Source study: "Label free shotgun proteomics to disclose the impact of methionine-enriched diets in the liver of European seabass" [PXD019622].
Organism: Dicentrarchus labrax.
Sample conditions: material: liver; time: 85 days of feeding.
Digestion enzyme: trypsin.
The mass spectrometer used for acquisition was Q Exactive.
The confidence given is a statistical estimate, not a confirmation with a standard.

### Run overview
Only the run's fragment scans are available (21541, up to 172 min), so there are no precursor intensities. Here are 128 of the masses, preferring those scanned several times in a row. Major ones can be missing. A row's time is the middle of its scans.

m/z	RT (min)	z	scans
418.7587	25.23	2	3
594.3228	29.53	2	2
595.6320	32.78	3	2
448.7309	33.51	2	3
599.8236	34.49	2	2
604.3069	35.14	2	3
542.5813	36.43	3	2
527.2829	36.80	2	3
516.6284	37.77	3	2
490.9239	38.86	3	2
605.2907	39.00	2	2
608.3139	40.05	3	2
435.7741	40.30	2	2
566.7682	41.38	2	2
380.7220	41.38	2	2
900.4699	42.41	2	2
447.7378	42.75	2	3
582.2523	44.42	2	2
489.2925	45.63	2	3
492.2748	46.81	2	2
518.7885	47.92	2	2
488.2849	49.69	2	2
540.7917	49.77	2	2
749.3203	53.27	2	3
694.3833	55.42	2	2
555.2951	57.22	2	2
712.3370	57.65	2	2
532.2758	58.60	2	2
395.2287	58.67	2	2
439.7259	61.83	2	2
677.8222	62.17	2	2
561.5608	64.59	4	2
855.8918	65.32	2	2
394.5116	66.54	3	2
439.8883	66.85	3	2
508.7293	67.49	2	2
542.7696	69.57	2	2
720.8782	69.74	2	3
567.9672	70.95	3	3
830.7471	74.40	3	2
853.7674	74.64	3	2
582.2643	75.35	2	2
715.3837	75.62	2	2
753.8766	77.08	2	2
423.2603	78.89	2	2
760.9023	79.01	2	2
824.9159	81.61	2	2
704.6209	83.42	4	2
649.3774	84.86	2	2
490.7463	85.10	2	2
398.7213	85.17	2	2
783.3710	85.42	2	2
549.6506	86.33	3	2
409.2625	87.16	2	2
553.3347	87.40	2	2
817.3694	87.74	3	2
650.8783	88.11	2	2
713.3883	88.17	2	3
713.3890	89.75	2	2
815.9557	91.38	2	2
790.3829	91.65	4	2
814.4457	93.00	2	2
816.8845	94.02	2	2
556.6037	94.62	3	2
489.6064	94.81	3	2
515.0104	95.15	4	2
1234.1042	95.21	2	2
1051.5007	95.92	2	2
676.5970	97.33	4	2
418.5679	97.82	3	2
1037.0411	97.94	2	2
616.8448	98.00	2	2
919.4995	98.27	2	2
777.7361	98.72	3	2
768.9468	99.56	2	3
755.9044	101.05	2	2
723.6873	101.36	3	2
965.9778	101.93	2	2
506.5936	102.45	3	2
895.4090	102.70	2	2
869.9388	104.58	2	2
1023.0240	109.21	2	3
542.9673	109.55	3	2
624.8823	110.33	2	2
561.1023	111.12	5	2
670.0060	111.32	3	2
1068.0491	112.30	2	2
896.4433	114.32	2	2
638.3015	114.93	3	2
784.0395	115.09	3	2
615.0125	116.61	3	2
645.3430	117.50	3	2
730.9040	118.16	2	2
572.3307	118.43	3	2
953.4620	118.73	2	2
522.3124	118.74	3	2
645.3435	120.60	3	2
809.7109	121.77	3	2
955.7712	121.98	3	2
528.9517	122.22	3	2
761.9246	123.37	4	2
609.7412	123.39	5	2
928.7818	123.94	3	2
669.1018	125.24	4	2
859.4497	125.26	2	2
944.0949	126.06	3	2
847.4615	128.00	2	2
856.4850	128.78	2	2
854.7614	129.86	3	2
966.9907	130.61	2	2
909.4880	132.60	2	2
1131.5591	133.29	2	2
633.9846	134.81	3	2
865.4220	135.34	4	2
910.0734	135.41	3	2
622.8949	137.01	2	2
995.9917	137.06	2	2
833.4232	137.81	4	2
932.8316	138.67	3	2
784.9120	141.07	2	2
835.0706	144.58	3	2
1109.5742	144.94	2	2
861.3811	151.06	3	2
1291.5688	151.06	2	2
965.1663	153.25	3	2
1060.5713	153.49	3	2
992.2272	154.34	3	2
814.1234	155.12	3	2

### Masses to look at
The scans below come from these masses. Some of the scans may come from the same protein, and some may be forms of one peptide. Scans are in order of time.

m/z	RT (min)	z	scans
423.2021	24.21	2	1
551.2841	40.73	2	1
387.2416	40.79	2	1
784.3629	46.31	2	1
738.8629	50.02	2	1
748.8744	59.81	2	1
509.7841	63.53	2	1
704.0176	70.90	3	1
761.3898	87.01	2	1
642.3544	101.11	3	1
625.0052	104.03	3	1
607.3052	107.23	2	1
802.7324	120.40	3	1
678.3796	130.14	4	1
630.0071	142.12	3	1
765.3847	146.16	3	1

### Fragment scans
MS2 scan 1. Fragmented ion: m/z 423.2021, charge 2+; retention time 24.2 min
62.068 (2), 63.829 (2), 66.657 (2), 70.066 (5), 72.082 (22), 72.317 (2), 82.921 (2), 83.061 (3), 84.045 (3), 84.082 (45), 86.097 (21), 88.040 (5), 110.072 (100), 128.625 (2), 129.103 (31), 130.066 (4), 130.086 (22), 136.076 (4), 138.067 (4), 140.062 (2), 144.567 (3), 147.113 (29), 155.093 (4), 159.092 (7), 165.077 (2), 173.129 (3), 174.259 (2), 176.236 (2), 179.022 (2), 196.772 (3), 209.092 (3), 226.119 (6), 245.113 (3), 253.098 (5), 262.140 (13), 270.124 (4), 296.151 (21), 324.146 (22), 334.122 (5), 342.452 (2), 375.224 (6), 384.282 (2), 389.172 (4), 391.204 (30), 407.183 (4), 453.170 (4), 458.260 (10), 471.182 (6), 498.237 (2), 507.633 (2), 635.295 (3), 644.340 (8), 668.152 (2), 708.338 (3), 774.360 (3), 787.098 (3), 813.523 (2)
Likeliest peptide: KDEPNDK
Certainty: fair
Annotation: 70.066 -> immonium P, 84.045 -> immonium E-H2O, 84.082 -> immonium K-NH3, 88.040 -> immonium D, 129.103 -> y1-H2O, 130.086 -> y1-NH3, 147.113 -> y1, 226.119 -> b2-H2O, 245.113 -> y2-NH3, 262.140 -> y2

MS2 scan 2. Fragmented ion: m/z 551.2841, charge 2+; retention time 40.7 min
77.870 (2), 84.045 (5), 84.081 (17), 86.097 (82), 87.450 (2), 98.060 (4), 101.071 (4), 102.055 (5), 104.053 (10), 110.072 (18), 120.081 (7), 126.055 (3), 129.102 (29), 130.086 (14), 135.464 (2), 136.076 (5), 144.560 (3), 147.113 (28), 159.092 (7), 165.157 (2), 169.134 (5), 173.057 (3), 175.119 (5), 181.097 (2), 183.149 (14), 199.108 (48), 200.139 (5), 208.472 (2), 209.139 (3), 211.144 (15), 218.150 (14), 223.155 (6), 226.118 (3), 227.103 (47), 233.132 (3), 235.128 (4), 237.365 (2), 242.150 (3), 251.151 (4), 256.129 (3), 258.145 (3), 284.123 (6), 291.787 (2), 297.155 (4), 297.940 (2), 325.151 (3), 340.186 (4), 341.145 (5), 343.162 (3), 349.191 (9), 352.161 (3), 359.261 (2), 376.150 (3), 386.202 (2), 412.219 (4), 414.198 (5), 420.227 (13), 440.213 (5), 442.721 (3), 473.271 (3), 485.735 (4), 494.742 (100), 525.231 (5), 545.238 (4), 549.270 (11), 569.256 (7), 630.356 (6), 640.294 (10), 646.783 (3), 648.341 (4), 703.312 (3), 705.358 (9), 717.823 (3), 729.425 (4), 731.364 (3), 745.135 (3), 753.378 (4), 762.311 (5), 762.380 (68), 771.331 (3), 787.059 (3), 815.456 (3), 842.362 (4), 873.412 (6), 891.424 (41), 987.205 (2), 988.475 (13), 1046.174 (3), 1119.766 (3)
Likeliest peptide: IPEGGVEAMAK
Certainty: firm
Annotation: 84.045 -> immonium E-H2O, 84.081 -> immonium K-NH3, 86.097 -> immonium L/I, 102.055 -> immonium E, 104.053 -> immonium M, 129.102 -> y1-H2O, 130.086 -> y1-NH3, 147.113 -> y1, 183.149 -> a2, 199.108 -> int. PE-CO, 200.139 -> y2-H2O, 211.144 -> b2, 218.150 -> y2, 227.103 -> int. PE, 284.123 -> int. PEG, 340.186 -> b3, 341.145 -> int. PEGG, 343.162 -> int. EGGV, 349.191 -> y3, 420.227 -> y4, 440.213 -> int. PEGGV, 485.735 -> y10-H2O++, 494.742 -> y10++, 549.270 -> y5, 569.256 -> int. PEGGVE, 648.341 -> y6, 705.358 -> y7, 753.378 -> b8, 762.380 -> y8, 873.412 -> y9-H2O, 891.424 -> y9, 988.475 -> y10

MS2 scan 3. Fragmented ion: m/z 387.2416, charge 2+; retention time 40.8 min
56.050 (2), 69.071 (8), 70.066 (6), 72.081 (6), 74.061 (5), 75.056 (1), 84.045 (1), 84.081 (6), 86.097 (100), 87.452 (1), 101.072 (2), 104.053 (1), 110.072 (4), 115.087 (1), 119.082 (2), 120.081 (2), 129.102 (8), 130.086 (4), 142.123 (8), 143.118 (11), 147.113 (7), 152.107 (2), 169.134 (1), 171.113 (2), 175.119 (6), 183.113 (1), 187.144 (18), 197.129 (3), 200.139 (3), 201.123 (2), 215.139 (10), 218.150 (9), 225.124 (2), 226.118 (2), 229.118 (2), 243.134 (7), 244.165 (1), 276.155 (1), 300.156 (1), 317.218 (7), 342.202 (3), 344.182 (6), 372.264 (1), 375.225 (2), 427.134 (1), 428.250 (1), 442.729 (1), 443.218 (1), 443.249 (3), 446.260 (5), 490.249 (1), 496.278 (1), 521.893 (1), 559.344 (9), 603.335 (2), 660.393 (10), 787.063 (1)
Likeliest peptide: ITLEVAK
Certainty: good
Annotation: 72.081 -> immonium V, 74.061 -> immonium T, 84.045 -> immonium E-H2O, 84.081 -> immonium K-NH3, 86.097 -> immonium L/I, 129.102 -> y1-H2O, 130.086 -> y1-NH3, 143.118 -> int. VA-CO, 147.113 -> y1, 171.113 -> int. VA, 187.144 -> a2, 197.129 -> b2-H2O, 200.139 -> y2-H2O, 201.123 -> y2-NH3, 215.139 -> b2, 218.150 -> y2, 225.124 -> int. LE-H2O, 229.118 -> int. EV, 243.134 -> int. LE, 300.156 -> int. EVA, 317.218 -> y3, 342.202 -> int. LEV, 344.182 -> int. TLE, 428.250 -> y4-H2O, 443.249 -> int. TLEV, 446.260 -> y4, 559.344 -> y5, 660.393 -> y6

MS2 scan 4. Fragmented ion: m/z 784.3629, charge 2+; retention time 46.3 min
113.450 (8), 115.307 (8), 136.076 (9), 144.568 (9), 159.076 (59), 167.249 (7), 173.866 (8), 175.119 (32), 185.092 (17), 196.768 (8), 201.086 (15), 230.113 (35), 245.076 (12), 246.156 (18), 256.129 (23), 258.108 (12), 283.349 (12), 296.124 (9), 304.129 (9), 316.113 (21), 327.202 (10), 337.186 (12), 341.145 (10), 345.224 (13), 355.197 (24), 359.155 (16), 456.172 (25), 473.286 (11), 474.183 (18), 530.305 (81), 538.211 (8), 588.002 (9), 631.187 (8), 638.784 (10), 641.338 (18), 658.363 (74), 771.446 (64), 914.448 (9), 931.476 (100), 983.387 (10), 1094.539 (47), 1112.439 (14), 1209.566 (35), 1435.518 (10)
Likeliest peptide: TGAEDYC[+57.0215]IQGQVAR
Certainty: firm
Annotation: 136.076 -> immonium Y, 159.076 -> b2, 175.119 -> y1, 201.086 -> int. AE, 230.113 -> b3, 245.076 -> int. ED, 246.156 -> y2, 258.108 -> int. GAE, 316.113 -> int. AED, 341.145 -> b4-H2O, 345.224 -> y3, 359.155 -> b4, 456.172 -> b5-H2O, 473.286 -> y4, 474.183 -> b5, 530.305 -> y5, 641.338 -> y6-NH3, 658.363 -> y6, 771.446 -> y7, 914.448 -> y8-NH3, 931.476 -> y8, 1094.539 -> y9, 1209.566 -> y10

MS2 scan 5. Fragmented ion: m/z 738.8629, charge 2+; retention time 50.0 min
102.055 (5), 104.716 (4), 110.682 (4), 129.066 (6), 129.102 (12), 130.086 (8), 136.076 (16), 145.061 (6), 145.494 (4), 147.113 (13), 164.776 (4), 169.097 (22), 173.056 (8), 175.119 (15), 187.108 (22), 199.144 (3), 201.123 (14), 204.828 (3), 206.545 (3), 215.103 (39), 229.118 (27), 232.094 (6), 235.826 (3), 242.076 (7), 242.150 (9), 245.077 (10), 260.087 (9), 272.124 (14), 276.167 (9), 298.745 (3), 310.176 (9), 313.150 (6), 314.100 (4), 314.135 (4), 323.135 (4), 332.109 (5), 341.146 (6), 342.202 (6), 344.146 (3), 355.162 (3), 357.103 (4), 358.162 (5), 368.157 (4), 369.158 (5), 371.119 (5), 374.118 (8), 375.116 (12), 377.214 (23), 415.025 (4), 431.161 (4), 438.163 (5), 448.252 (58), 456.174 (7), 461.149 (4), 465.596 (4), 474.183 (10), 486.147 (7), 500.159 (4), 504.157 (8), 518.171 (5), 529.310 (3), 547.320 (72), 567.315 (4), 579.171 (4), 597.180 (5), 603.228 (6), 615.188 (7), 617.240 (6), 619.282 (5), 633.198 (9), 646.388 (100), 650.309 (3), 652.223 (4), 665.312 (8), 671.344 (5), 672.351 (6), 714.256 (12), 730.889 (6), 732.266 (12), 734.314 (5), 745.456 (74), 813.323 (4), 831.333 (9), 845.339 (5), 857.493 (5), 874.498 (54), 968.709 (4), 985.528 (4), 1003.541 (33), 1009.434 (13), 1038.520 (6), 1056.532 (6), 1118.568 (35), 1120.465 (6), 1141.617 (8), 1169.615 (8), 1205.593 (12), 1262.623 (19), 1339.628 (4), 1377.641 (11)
Likeliest peptide: VDGSDEEVVVATTR
Certainty: firm
Annotation: 102.055 -> immonium E, 145.061 -> int. GS, 173.056 -> int. DG, 175.119 -> y1, 187.108 -> a2, 199.144 -> int. VV, 201.123 -> int. EV-CO, 215.103 -> b2, 229.118 -> int. EV, 242.076 -> int. DGS-H2O, 245.077 -> int. DE, 260.087 -> int. DGS, 272.124 -> b3, 276.167 -> y2, 314.100 -> int. SDE-H2O, 332.109 -> int. SDE, 341.146 -> b4-H2O, 358.162 -> int. EEV, 374.118 -> int. DEE, 375.116 -> int. DGSD, 377.214 -> y3, 448.252 -> y4, 456.174 -> b5-H2O, 461.149 -> int. SDEE, 474.183 -> b5, 529.310 -> y5-H2O, 547.320 -> y5, 603.228 -> b6, 646.388 -> y6, 714.256 -> b7-H2O, 732.266 -> b7, 745.456 -> y7, 813.323 -> b8-H2O, 831.333 -> b8, 874.498 -> y8, 985.528 -> y9-H2O, 1003.541 -> y9, 1118.568 -> y10, 1205.593 -> y11, 1262.623 -> y12, 1377.641 -> y13

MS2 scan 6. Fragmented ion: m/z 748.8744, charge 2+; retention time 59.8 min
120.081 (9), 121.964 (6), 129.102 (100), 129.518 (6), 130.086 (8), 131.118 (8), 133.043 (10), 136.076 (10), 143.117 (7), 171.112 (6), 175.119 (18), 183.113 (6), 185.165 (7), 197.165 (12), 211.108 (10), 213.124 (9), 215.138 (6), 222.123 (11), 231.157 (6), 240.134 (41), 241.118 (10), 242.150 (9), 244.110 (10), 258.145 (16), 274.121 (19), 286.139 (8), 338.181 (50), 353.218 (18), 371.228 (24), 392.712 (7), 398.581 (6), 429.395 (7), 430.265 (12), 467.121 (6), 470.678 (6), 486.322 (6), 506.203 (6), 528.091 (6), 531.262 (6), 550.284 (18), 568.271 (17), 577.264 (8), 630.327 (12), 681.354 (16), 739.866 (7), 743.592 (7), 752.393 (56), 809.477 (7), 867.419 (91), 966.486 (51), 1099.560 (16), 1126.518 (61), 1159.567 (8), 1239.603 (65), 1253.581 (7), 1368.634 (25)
Likeliest peptide: KELC[+57.0215]VDAITEYR
Certainty: firm
Annotation: 133.043 -> immonium C(cam), 136.076 -> immonium Y, 175.119 -> y1, 215.138 -> int. IT, 240.134 -> b2-H2O, 241.118 -> b2-NH3, 258.145 -> b2, 274.121 -> int. LC[+57.0215], 286.139 -> int. VDA, 338.181 -> y2, 353.218 -> b3-H2O, 371.228 -> b3, 531.262 -> b4, 568.271 -> y4, 630.327 -> b5, 681.354 -> y5, 739.866 -> parent-H2O++, 752.393 -> y6, 867.419 -> y7, 966.486 -> y8, 1126.518 -> y9, 1159.567 -> b10, 1239.603 -> y10, 1368.634 -> y11

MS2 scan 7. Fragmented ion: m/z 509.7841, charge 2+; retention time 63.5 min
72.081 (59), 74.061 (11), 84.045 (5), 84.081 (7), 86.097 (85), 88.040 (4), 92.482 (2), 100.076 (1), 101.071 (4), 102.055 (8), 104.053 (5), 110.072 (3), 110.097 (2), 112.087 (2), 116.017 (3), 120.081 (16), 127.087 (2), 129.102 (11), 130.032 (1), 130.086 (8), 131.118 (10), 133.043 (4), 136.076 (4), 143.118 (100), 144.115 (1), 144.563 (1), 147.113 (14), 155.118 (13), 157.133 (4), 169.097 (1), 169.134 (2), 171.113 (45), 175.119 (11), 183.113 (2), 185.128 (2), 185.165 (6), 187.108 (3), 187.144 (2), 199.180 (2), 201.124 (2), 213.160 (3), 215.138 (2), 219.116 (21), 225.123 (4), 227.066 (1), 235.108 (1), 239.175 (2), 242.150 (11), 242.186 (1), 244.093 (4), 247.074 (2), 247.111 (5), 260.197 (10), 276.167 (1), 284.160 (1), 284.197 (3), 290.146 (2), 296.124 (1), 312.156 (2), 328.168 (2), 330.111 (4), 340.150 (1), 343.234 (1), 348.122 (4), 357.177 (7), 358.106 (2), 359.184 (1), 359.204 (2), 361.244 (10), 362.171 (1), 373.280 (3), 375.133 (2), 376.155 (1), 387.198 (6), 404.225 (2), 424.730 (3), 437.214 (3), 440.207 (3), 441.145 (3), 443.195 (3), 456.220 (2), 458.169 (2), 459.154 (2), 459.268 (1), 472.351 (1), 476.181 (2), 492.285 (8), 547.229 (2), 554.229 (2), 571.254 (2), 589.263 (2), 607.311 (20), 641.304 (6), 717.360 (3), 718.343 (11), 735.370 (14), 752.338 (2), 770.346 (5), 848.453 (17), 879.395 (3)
Likeliest peptide: not identified

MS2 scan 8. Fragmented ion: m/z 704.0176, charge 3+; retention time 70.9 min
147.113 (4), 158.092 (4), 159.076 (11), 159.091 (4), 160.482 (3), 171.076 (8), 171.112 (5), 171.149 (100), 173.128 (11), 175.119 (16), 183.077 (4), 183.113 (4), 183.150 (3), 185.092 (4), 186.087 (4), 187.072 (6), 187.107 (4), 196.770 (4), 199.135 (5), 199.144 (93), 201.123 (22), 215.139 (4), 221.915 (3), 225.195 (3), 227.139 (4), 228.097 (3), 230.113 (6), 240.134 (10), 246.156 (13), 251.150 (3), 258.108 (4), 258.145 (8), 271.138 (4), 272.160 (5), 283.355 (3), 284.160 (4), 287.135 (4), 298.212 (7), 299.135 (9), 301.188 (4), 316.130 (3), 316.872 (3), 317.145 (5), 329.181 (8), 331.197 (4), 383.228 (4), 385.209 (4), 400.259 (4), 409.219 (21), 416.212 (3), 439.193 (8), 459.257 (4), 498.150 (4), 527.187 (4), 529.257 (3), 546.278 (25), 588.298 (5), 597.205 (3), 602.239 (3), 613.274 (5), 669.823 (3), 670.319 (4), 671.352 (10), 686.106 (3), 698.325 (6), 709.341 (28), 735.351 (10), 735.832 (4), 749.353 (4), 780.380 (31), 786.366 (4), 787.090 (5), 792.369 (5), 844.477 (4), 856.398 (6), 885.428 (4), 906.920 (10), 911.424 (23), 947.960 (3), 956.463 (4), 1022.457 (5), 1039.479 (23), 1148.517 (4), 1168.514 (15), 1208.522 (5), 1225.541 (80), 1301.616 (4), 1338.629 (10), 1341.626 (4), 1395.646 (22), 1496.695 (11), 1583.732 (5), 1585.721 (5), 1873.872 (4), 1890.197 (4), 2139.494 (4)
Likeliest peptide: VVVTGASTGIGEQMAYHYAR
Certainty: firm
Annotation: 158.092 -> y1-NH3, 159.076 -> int. TG, 171.112 -> int. GI, 171.149 -> a2, 173.128 -> int. VT-CO, 175.119 -> y1, 183.113 -> int. VT-H2O, 187.072 -> int. GE, 199.144 -> b2, 201.123 -> int. VT, 230.113 -> int. TGA, 240.134 -> int. VTG-H2O, 246.156 -> y2, 258.108 -> int. EQ, 258.145 -> int. VTG, 272.160 -> int. TGI, 298.212 -> b3, 317.145 -> int. TGAS, 329.181 -> int. VTGA, 409.219 -> y3, 529.257 -> y4-NH3, 546.278 -> y4, 613.274 -> y10++, 669.823 -> y11++, 670.319 -> y11++ 13C, 698.325 -> y12++, 709.341 -> y5, 780.380 -> y6, 792.369 -> y14++, 856.398 -> y16++, 906.920 -> y17++, 911.424 -> y7, 956.463 -> y18++, 1022.457 -> y8-NH3, 1039.479 -> y8, 1168.514 -> y9, 1208.522 -> y10-NH3, 1225.541 -> y10, 1338.629 -> y11, 1395.646 -> y12, 1496.695 -> y13, 1583.732 -> y14

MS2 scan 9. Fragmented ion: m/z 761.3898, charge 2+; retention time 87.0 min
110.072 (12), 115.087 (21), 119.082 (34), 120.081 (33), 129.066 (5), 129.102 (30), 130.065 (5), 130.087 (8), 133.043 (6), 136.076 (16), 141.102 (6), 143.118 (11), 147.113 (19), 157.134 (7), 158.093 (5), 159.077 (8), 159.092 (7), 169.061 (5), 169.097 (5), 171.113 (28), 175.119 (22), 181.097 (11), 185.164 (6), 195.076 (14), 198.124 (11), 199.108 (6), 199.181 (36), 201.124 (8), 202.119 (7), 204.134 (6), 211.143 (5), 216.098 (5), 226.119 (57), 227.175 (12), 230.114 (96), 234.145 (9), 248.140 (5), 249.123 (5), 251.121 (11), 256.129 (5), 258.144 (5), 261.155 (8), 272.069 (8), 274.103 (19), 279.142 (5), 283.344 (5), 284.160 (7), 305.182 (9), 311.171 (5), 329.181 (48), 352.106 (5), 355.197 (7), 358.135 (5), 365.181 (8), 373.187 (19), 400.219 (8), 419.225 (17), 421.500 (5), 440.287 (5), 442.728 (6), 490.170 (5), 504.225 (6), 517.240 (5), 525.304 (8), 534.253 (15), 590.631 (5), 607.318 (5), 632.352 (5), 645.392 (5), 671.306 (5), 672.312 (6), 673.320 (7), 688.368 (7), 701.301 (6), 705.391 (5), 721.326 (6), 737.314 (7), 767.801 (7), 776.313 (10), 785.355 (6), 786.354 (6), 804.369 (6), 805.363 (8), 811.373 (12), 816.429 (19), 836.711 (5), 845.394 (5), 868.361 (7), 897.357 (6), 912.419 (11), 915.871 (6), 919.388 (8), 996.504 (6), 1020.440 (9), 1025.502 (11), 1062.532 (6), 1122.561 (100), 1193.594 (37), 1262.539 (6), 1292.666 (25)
Likeliest peptide: TQVAPLTQEFMTR
Certainty: firm
Annotation: 120.081 -> immonium F, 158.093 -> y1-NH3, 175.119 -> y1, 202.119 -> a2, 230.114 -> b2, 311.171 -> b3-H2O, 329.181 -> b3, 400.219 -> b4, 811.373 -> y6, 912.419 -> y7, 1025.502 -> y8, 1122.561 -> y9, 1193.594 -> y10, 1292.666 -> y11

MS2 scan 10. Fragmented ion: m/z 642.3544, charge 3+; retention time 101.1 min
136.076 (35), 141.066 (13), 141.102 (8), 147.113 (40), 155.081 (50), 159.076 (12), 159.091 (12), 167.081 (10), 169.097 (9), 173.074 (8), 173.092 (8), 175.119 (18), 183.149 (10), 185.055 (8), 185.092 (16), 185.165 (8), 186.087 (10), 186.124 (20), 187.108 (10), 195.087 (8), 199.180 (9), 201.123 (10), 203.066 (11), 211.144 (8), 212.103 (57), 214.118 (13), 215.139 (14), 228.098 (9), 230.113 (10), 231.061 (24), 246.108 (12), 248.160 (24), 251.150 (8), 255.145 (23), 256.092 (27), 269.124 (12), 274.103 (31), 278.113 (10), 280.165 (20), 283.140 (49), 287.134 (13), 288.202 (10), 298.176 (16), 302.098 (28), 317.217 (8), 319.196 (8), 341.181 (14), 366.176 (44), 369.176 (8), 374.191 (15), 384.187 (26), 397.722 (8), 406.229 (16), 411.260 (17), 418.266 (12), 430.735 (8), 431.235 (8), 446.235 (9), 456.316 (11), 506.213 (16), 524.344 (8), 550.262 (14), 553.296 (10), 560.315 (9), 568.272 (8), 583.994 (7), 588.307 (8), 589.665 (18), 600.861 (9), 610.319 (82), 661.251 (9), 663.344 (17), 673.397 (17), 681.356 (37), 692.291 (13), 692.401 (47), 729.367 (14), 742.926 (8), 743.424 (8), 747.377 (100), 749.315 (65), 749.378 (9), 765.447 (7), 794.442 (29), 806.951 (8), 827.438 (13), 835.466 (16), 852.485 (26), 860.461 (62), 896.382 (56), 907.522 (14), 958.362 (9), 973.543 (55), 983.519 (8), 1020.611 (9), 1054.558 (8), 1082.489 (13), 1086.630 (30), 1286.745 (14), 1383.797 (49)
Likeliest peptide: GTPGGATPSLLLLHGFSATK
Certainty: firm
Annotation: 141.066 -> b2-H2O, 147.113 -> y1, 159.076 -> b2, 186.087 -> int. GGA, 212.103 -> int. PGG, 230.113 -> int. GAT, 248.160 -> y2, 280.165 -> int. PSL-H2O, 283.140 -> int. PGGA, 287.134 -> int. GGAT, 298.176 -> int. PSL, 319.196 -> y3, 374.191 -> y7++, 384.187 -> int. PGGAT, 406.229 -> y4, 411.260 -> int. PSLL, 430.735 -> y8++, 431.235 -> y8++ 13C, 524.344 -> int. PSLLL, 553.296 -> y5, 589.665 -> y18+++, 610.319 -> y6, 692.401 -> y13++, 729.367 -> y7-H2O, 742.926 -> y14++, 743.424 -> y14++ 13C, 747.377 -> y7, 806.951 -> y16++, 835.466 -> y17++, 860.461 -> y8, 973.543 -> y9, 1086.630 -> y10, 1286.745 -> y12, 1383.797 -> y13

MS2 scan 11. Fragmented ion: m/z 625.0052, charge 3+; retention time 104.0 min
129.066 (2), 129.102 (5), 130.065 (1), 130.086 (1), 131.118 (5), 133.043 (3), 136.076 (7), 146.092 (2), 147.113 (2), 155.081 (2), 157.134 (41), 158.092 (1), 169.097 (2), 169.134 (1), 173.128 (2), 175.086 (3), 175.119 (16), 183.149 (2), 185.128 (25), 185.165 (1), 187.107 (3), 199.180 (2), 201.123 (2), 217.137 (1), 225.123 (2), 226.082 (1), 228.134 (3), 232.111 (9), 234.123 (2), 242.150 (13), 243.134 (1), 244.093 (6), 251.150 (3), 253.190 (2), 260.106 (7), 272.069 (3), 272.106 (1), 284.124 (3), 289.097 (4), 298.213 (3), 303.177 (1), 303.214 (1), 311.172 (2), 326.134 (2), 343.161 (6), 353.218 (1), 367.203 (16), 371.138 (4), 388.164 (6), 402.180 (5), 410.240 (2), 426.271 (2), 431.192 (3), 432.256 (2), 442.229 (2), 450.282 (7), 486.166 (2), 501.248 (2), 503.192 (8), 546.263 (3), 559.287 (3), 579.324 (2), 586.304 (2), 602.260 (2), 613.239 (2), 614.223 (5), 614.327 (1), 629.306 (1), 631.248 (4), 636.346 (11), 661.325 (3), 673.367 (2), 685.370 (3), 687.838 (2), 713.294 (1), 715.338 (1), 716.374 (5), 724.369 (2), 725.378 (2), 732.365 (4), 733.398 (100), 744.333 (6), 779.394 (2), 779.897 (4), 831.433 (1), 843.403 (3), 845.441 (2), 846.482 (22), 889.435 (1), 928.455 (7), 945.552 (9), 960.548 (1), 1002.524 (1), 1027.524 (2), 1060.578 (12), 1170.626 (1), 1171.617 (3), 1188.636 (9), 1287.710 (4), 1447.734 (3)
Likeliest peptide: AILQC[+57.0215]VQDVLPGEFKR
Certainty: firm
Annotation: 133.043 -> immonium C(cam), 155.081 -> int. PG, 157.134 -> a2, 158.092 -> y1-NH3, 175.119 -> y1, 185.128 -> b2, 228.134 -> int. VQ, 232.111 -> int. C[+57.0215]V-CO, 242.150 -> int. LQ, 244.093 -> int. QD, 260.106 -> int. C[+57.0215]V, 284.124 -> int. PGE, 289.097 -> int. QC[+57.0215], 298.213 -> b3, 303.214 -> y2, 343.161 -> int. VQD, 367.203 -> y6++, 388.164 -> int. QC[+57.0215]V, 402.180 -> int. LQC[+57.0215], 426.271 -> b4, 431.192 -> int. PGEF, 442.229 -> int. VQDV, 450.282 -> y3, 501.248 -> int. LQC[+57.0215]V, 503.192 -> int. C[+57.0215]VQD, 559.287 -> int. PGEFK, 579.324 -> y4, 586.304 -> b5, 636.346 -> y5, 685.370 -> b6, 716.374 -> y6-NH3, 724.369 -> y12++, 733.398 -> y6, 779.394 -> y13-H2O++, 779.897 -> y13-H2O++ 13C, 846.482 -> y7, 928.455 -> b8, 945.552 -> y8, 1027.524 -> b9, 1060.578 -> y9, 1170.626 -> y10-H2O, 1171.617 -> y10-NH3, 1188.636 -> y10, 1287.710 -> y11, 1447.734 -> y12

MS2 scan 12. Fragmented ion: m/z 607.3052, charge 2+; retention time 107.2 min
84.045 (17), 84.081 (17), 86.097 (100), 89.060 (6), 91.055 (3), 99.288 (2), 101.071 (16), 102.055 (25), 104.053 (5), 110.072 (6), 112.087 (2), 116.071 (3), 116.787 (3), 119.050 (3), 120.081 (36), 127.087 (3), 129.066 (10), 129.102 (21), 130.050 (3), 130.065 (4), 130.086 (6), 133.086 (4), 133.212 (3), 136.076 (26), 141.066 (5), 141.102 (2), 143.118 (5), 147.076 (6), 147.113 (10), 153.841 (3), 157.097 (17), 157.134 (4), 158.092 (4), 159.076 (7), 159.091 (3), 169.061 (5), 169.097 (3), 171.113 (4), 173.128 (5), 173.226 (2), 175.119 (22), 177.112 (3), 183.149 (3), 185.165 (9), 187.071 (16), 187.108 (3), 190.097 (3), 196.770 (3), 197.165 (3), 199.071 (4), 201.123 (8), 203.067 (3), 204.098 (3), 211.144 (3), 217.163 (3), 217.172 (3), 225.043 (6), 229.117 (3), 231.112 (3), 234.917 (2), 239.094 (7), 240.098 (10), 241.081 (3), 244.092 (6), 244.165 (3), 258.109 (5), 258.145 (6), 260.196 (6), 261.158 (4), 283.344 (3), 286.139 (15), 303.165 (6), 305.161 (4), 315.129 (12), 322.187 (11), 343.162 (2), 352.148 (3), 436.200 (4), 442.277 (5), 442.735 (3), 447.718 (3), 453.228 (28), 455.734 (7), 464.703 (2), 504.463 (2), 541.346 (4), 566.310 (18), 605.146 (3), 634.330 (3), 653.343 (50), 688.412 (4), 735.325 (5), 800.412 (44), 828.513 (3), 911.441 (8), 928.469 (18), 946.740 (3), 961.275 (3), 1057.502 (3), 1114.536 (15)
Likeliest peptide: VGEQFSLMFR
Certainty: firm
Annotation: 84.045 -> immonium E-H2O, 86.097 -> immonium L/I, 101.071 -> immonium Q, 102.055 -> immonium E, 104.053 -> immonium M, 112.087 -> immonium R-NH3, 120.081 -> immonium F, 129.102 -> a2, 157.097 -> b2, 158.092 -> y1-NH3, 159.076 -> int. GE-CO, 169.061 -> int. GE-H2O, 173.128 -> int. SL-CO, 175.119 -> y1, 187.071 -> int. GE, 201.123 -> int. SL, 240.098 -> int. EQ-H2O, 258.109 -> int. EQ, 258.145 -> a3, 286.139 -> b3, 305.161 -> y2-NH3, 315.129 -> int. GEQ, 322.187 -> y2, 436.200 -> y3-NH3, 453.228 -> y3, 455.734 -> y7-H2O++, 566.310 -> y4, 653.343 -> y5, 800.412 -> y6, 911.441 -> y7-NH3, 928.469 -> y7, 1114.536 -> y9

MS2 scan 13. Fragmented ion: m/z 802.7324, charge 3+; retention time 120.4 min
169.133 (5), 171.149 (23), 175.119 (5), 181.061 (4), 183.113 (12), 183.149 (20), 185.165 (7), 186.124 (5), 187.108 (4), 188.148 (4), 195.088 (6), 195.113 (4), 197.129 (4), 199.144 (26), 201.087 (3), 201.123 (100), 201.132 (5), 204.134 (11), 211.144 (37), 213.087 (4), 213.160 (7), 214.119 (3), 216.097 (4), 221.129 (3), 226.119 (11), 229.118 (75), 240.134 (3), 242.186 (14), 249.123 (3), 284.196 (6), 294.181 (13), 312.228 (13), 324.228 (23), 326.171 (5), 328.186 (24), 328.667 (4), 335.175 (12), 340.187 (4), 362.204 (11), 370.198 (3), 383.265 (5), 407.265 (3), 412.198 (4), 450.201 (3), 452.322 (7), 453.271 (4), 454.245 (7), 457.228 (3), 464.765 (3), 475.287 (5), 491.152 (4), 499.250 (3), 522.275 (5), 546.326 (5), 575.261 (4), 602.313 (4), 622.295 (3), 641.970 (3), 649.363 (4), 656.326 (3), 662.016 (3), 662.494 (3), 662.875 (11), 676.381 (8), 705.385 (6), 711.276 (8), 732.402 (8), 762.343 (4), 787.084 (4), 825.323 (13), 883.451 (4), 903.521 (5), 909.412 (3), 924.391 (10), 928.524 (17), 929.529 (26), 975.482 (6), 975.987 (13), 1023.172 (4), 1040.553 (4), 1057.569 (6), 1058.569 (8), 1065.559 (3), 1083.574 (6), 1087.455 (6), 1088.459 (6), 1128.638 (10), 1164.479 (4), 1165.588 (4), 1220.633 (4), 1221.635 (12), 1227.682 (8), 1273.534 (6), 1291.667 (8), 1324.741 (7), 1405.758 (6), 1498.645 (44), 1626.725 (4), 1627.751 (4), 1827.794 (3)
Likeliest peptide: DIVEPLLKPQWYVNC[+57.0215]TDMGK
Certainty: firm
Annotation: 186.124 -> y2-H2O, 187.108 -> y2-NH3, 201.123 -> a2, 204.134 -> y2, 229.118 -> b2, 324.228 -> int. PLL, 326.171 -> int. VEP, 328.186 -> b3, 335.175 -> y3, 340.187 -> int. EPL, 412.198 -> int. PQW, 450.201 -> y4, 452.322 -> int. PLLK, 453.271 -> int. EPLL, 457.228 -> b4, 491.152 -> int. NC[+57.0215]TD, 575.261 -> int. PQWY, 711.276 -> y6, 825.323 -> y7, 924.391 -> y8, 975.482 -> y16++, 975.987 -> y16++ 13C, 1087.455 -> y9, 1088.459 -> y9 13C, 1273.534 -> y10, 1498.645 -> y12

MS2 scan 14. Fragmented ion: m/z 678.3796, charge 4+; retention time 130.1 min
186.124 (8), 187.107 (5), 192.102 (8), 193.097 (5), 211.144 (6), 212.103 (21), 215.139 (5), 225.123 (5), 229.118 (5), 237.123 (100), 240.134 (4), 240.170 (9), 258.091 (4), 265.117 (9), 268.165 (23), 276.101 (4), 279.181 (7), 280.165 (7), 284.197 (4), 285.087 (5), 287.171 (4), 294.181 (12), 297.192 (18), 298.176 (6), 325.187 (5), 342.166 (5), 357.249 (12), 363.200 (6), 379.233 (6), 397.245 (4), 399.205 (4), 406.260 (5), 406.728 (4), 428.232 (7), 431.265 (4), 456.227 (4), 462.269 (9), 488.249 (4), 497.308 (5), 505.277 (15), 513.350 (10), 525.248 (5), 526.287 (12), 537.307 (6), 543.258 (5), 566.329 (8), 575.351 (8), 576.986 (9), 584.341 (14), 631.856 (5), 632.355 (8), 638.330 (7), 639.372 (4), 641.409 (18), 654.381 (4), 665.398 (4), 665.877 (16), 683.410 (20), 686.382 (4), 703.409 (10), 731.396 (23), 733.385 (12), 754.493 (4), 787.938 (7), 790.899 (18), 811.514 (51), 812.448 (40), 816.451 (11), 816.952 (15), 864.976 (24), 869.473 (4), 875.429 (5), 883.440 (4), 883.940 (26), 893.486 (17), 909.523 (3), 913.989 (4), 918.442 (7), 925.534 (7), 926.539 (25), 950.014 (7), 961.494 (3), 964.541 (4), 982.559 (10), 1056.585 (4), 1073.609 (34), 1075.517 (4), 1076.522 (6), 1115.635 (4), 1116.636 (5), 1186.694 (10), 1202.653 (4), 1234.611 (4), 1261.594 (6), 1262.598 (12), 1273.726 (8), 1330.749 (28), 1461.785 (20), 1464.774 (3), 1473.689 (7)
Likeliest peptide: TGKPLSVELGPGIMGSIFDGIQRPLK
Certainty: firm
Annotation: 186.124 -> int. GK, 187.107 -> int. SV, 211.144 -> int. PL, 212.103 -> int. GPG, 229.118 -> int. VE, 258.091 -> int. MGS-H2O, 268.165 -> int. LGP, 276.101 -> int. MGS, 280.165 -> int. PLS-H2O, 287.171 -> b3, 298.176 -> int. PLS, 325.187 -> int. LGPG, 357.249 -> y3, 397.245 -> int. PLSV, 399.205 -> int. PGIM, 406.260 -> y7++, 406.728 -> b8++, 456.227 -> int. PGIMG, 497.308 -> b5, 513.350 -> y4, 526.287 -> int. PLSVE, 537.307 -> y9++, 543.258 -> int. PGIMGS, 566.329 -> b6-H2O, 576.986 -> y16+++, 584.341 -> b6, 639.372 -> int. PLSVEL, 641.409 -> y5, 665.398 -> b7-H2O, 665.877 -> y12++, 683.410 -> b7, 731.396 -> y13++, 754.493 -> y6, 787.938 -> y14++, 811.514 -> y7, 812.448 -> b8, 816.451 -> y15++, 816.952 -> y15++ 13C, 864.976 -> y16++, 893.486 -> y17++, 925.534 -> b9, 926.539 -> y8, 964.541 -> b10-H2O, 982.559 -> b10, 1056.585 -> y9-NH3, 1073.609 -> y9, 1186.694 -> y10, 1273.726 -> y11, 1330.749 -> y12, 1461.785 -> y13

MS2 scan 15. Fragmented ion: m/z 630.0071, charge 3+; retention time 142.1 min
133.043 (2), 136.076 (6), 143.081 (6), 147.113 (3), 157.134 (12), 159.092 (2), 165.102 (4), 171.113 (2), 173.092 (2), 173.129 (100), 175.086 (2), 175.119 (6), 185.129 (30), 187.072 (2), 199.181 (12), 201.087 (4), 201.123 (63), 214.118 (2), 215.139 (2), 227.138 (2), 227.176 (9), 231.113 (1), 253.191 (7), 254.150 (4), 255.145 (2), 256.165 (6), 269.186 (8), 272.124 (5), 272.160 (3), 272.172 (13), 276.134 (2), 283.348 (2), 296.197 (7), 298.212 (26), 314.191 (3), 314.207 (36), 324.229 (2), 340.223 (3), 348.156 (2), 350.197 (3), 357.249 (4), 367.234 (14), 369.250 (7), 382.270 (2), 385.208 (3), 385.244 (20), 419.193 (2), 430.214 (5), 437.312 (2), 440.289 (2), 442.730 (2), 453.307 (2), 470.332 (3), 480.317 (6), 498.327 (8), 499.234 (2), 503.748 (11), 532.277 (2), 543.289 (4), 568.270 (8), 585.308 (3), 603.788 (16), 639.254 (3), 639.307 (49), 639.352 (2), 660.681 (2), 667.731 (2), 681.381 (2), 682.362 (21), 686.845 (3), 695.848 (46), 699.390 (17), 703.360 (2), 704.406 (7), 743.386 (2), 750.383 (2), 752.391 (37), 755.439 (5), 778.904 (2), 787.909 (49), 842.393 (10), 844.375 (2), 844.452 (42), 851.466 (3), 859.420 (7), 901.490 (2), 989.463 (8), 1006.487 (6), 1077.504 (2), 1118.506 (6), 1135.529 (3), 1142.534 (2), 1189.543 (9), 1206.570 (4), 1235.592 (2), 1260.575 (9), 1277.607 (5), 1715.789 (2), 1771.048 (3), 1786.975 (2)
Likeliest peptide: SLLALIAAEFC[+57.0215]PSSRPR
Certainty: firm
Annotation: 133.043 -> immonium C(cam), 143.081 -> int. AA, 157.134 -> int. LA-CO, 173.092 -> int. AE-CO, 173.129 -> a2, 175.119 -> y1, 185.129 -> int. LA, 199.181 -> int. LL-CO, 201.087 -> int. AE, 201.123 -> b2, 227.176 -> int. LL, 255.145 -> y2-NH3, 256.165 -> int. IAA, 272.124 -> int. AAE, 272.172 -> y2, 296.197 -> b3-H2O, 298.212 -> int. LLA, 314.207 -> b3, 348.156 -> int. AEF, 350.197 -> y6++, 357.249 -> a4, 367.234 -> b4-H2O, 369.250 -> int. ALIA, 385.208 -> int. IAAE, 385.244 -> b4, 419.193 -> int. AAEF, 430.214 -> y7++, 470.332 -> a5, 480.317 -> b5-H2O, 498.327 -> b5, 503.748 -> y8++, 568.270 -> y9++, 585.308 -> y5-NH3, 603.788 -> y10++, 639.307 -> y11++, 681.381 -> y6-H2O, 682.362 -> y6-NH3, 686.845 -> y12-H2O++, 695.848 -> y12++, 699.390 -> y6, 743.386 -> y13-H2O++, 752.391 -> y13++, 778.904 -> y14-H2O++, 787.909 -> y14++, 842.393 -> y7-NH3, 844.452 -> y15++, 859.420 -> y7, 989.463 -> y8-NH3, 1006.487 -> y8, 1118.506 -> y9-NH3, 1135.529 -> y9, 1189.543 -> y10-NH3, 1206.570 -> y10, 1260.575 -> y11-NH3, 1277.607 -> y11

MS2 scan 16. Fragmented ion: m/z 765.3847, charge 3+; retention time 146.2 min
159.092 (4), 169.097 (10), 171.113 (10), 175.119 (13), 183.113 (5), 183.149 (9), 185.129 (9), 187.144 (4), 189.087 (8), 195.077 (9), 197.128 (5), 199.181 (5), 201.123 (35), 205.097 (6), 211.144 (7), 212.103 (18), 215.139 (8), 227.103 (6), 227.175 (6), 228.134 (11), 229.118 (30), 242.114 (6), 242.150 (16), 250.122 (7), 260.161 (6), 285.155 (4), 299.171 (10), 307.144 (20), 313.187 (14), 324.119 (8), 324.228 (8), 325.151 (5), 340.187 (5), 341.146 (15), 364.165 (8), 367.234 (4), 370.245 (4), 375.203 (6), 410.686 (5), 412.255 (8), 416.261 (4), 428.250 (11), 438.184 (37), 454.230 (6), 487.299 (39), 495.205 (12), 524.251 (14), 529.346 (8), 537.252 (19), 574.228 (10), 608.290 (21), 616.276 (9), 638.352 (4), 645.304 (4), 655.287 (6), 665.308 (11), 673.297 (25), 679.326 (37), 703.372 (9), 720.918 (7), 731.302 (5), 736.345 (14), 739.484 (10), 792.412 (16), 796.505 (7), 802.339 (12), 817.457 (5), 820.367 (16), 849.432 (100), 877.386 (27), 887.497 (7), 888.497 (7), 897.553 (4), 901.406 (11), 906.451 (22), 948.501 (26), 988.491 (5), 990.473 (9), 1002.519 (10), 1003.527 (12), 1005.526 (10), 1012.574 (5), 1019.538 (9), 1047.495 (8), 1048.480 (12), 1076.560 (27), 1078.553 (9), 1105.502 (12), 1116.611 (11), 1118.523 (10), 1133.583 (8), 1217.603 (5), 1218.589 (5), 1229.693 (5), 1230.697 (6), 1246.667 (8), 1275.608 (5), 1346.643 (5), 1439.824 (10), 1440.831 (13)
Likeliest peptide: no peptide assigned

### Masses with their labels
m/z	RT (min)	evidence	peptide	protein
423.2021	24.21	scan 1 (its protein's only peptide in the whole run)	KDEPNDK (uncertain)	herc2, if the peptide is right (rests on one peptide)
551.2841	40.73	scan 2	IPEGGVEAMAK	eci2
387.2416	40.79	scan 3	ITLEVAK	ATP6V1A
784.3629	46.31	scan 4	TGAEDYC[+57.0215]IQGQVAR	ABHD6
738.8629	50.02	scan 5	VDGSDEEVVVATTR	Valine--tRNA ligase (A0A8P4G0H1)
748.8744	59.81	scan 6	KELC[+57.0215]VDAITEYR	Histamine N-methyltransferase (A0A8C4NUR8)
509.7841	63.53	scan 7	not assigned	-
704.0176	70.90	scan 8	VVVTGASTGIGEQMAYHYAR	hsd11b1la
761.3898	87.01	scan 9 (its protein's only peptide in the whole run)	TQVAPLTQEFMTR	Apolipoprotein A-IV (A0A8C4E2Y0) (rests on one peptide)
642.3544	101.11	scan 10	GTPGGATPSLLLLHGFSATK	ABHD6
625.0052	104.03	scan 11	AILQC[+57.0215]VQDVLPGEFKR	Histamine N-methyltransferase (A0A8C4NUR8)
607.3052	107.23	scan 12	VGEQFSLMFR	TUB
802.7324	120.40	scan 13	DIVEPLLKPQWYVNC[+57.0215]TDMGK	Valine--tRNA ligase (A0A8P4G0H1)
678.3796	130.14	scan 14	TGKPLSVELGPGIMGSIFDGIQRPLK	ATP6V1A
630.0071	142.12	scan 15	SLLALIAAEFC[+57.0215]PSSRPR	Valine--tRNA ligase (A0A8P4G0H1)
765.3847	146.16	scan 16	not assigned	-

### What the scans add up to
- Scans 3 and 14: 2 peptides of H(+)-transporting two-sector ATPase (ATP6V1A, E6ZIT2). These scans cover residues 82-107 and 507-513 of its 617 residues.
- Scans 4 and 10: 2 peptides of Abhydrolase domain-containing protein 6 (ABHD6, E6ZGE8). These scans cover residues 61-80 and 110-123 of its 237 residues.
- Scans 5, 13 and 15: 3 peptides of Valine--tRNA ligase (A0A8P4G0H1). These scans cover residues 15-31, 514-527 and 660-679 of its 1262 residues.
- Scans 6 and 11: 2 peptides of Histamine N-methyltransferase (LOC127366064, A0A8C4NUR8). These scans cover residues 30-45 and 187-198 of its 290 residues.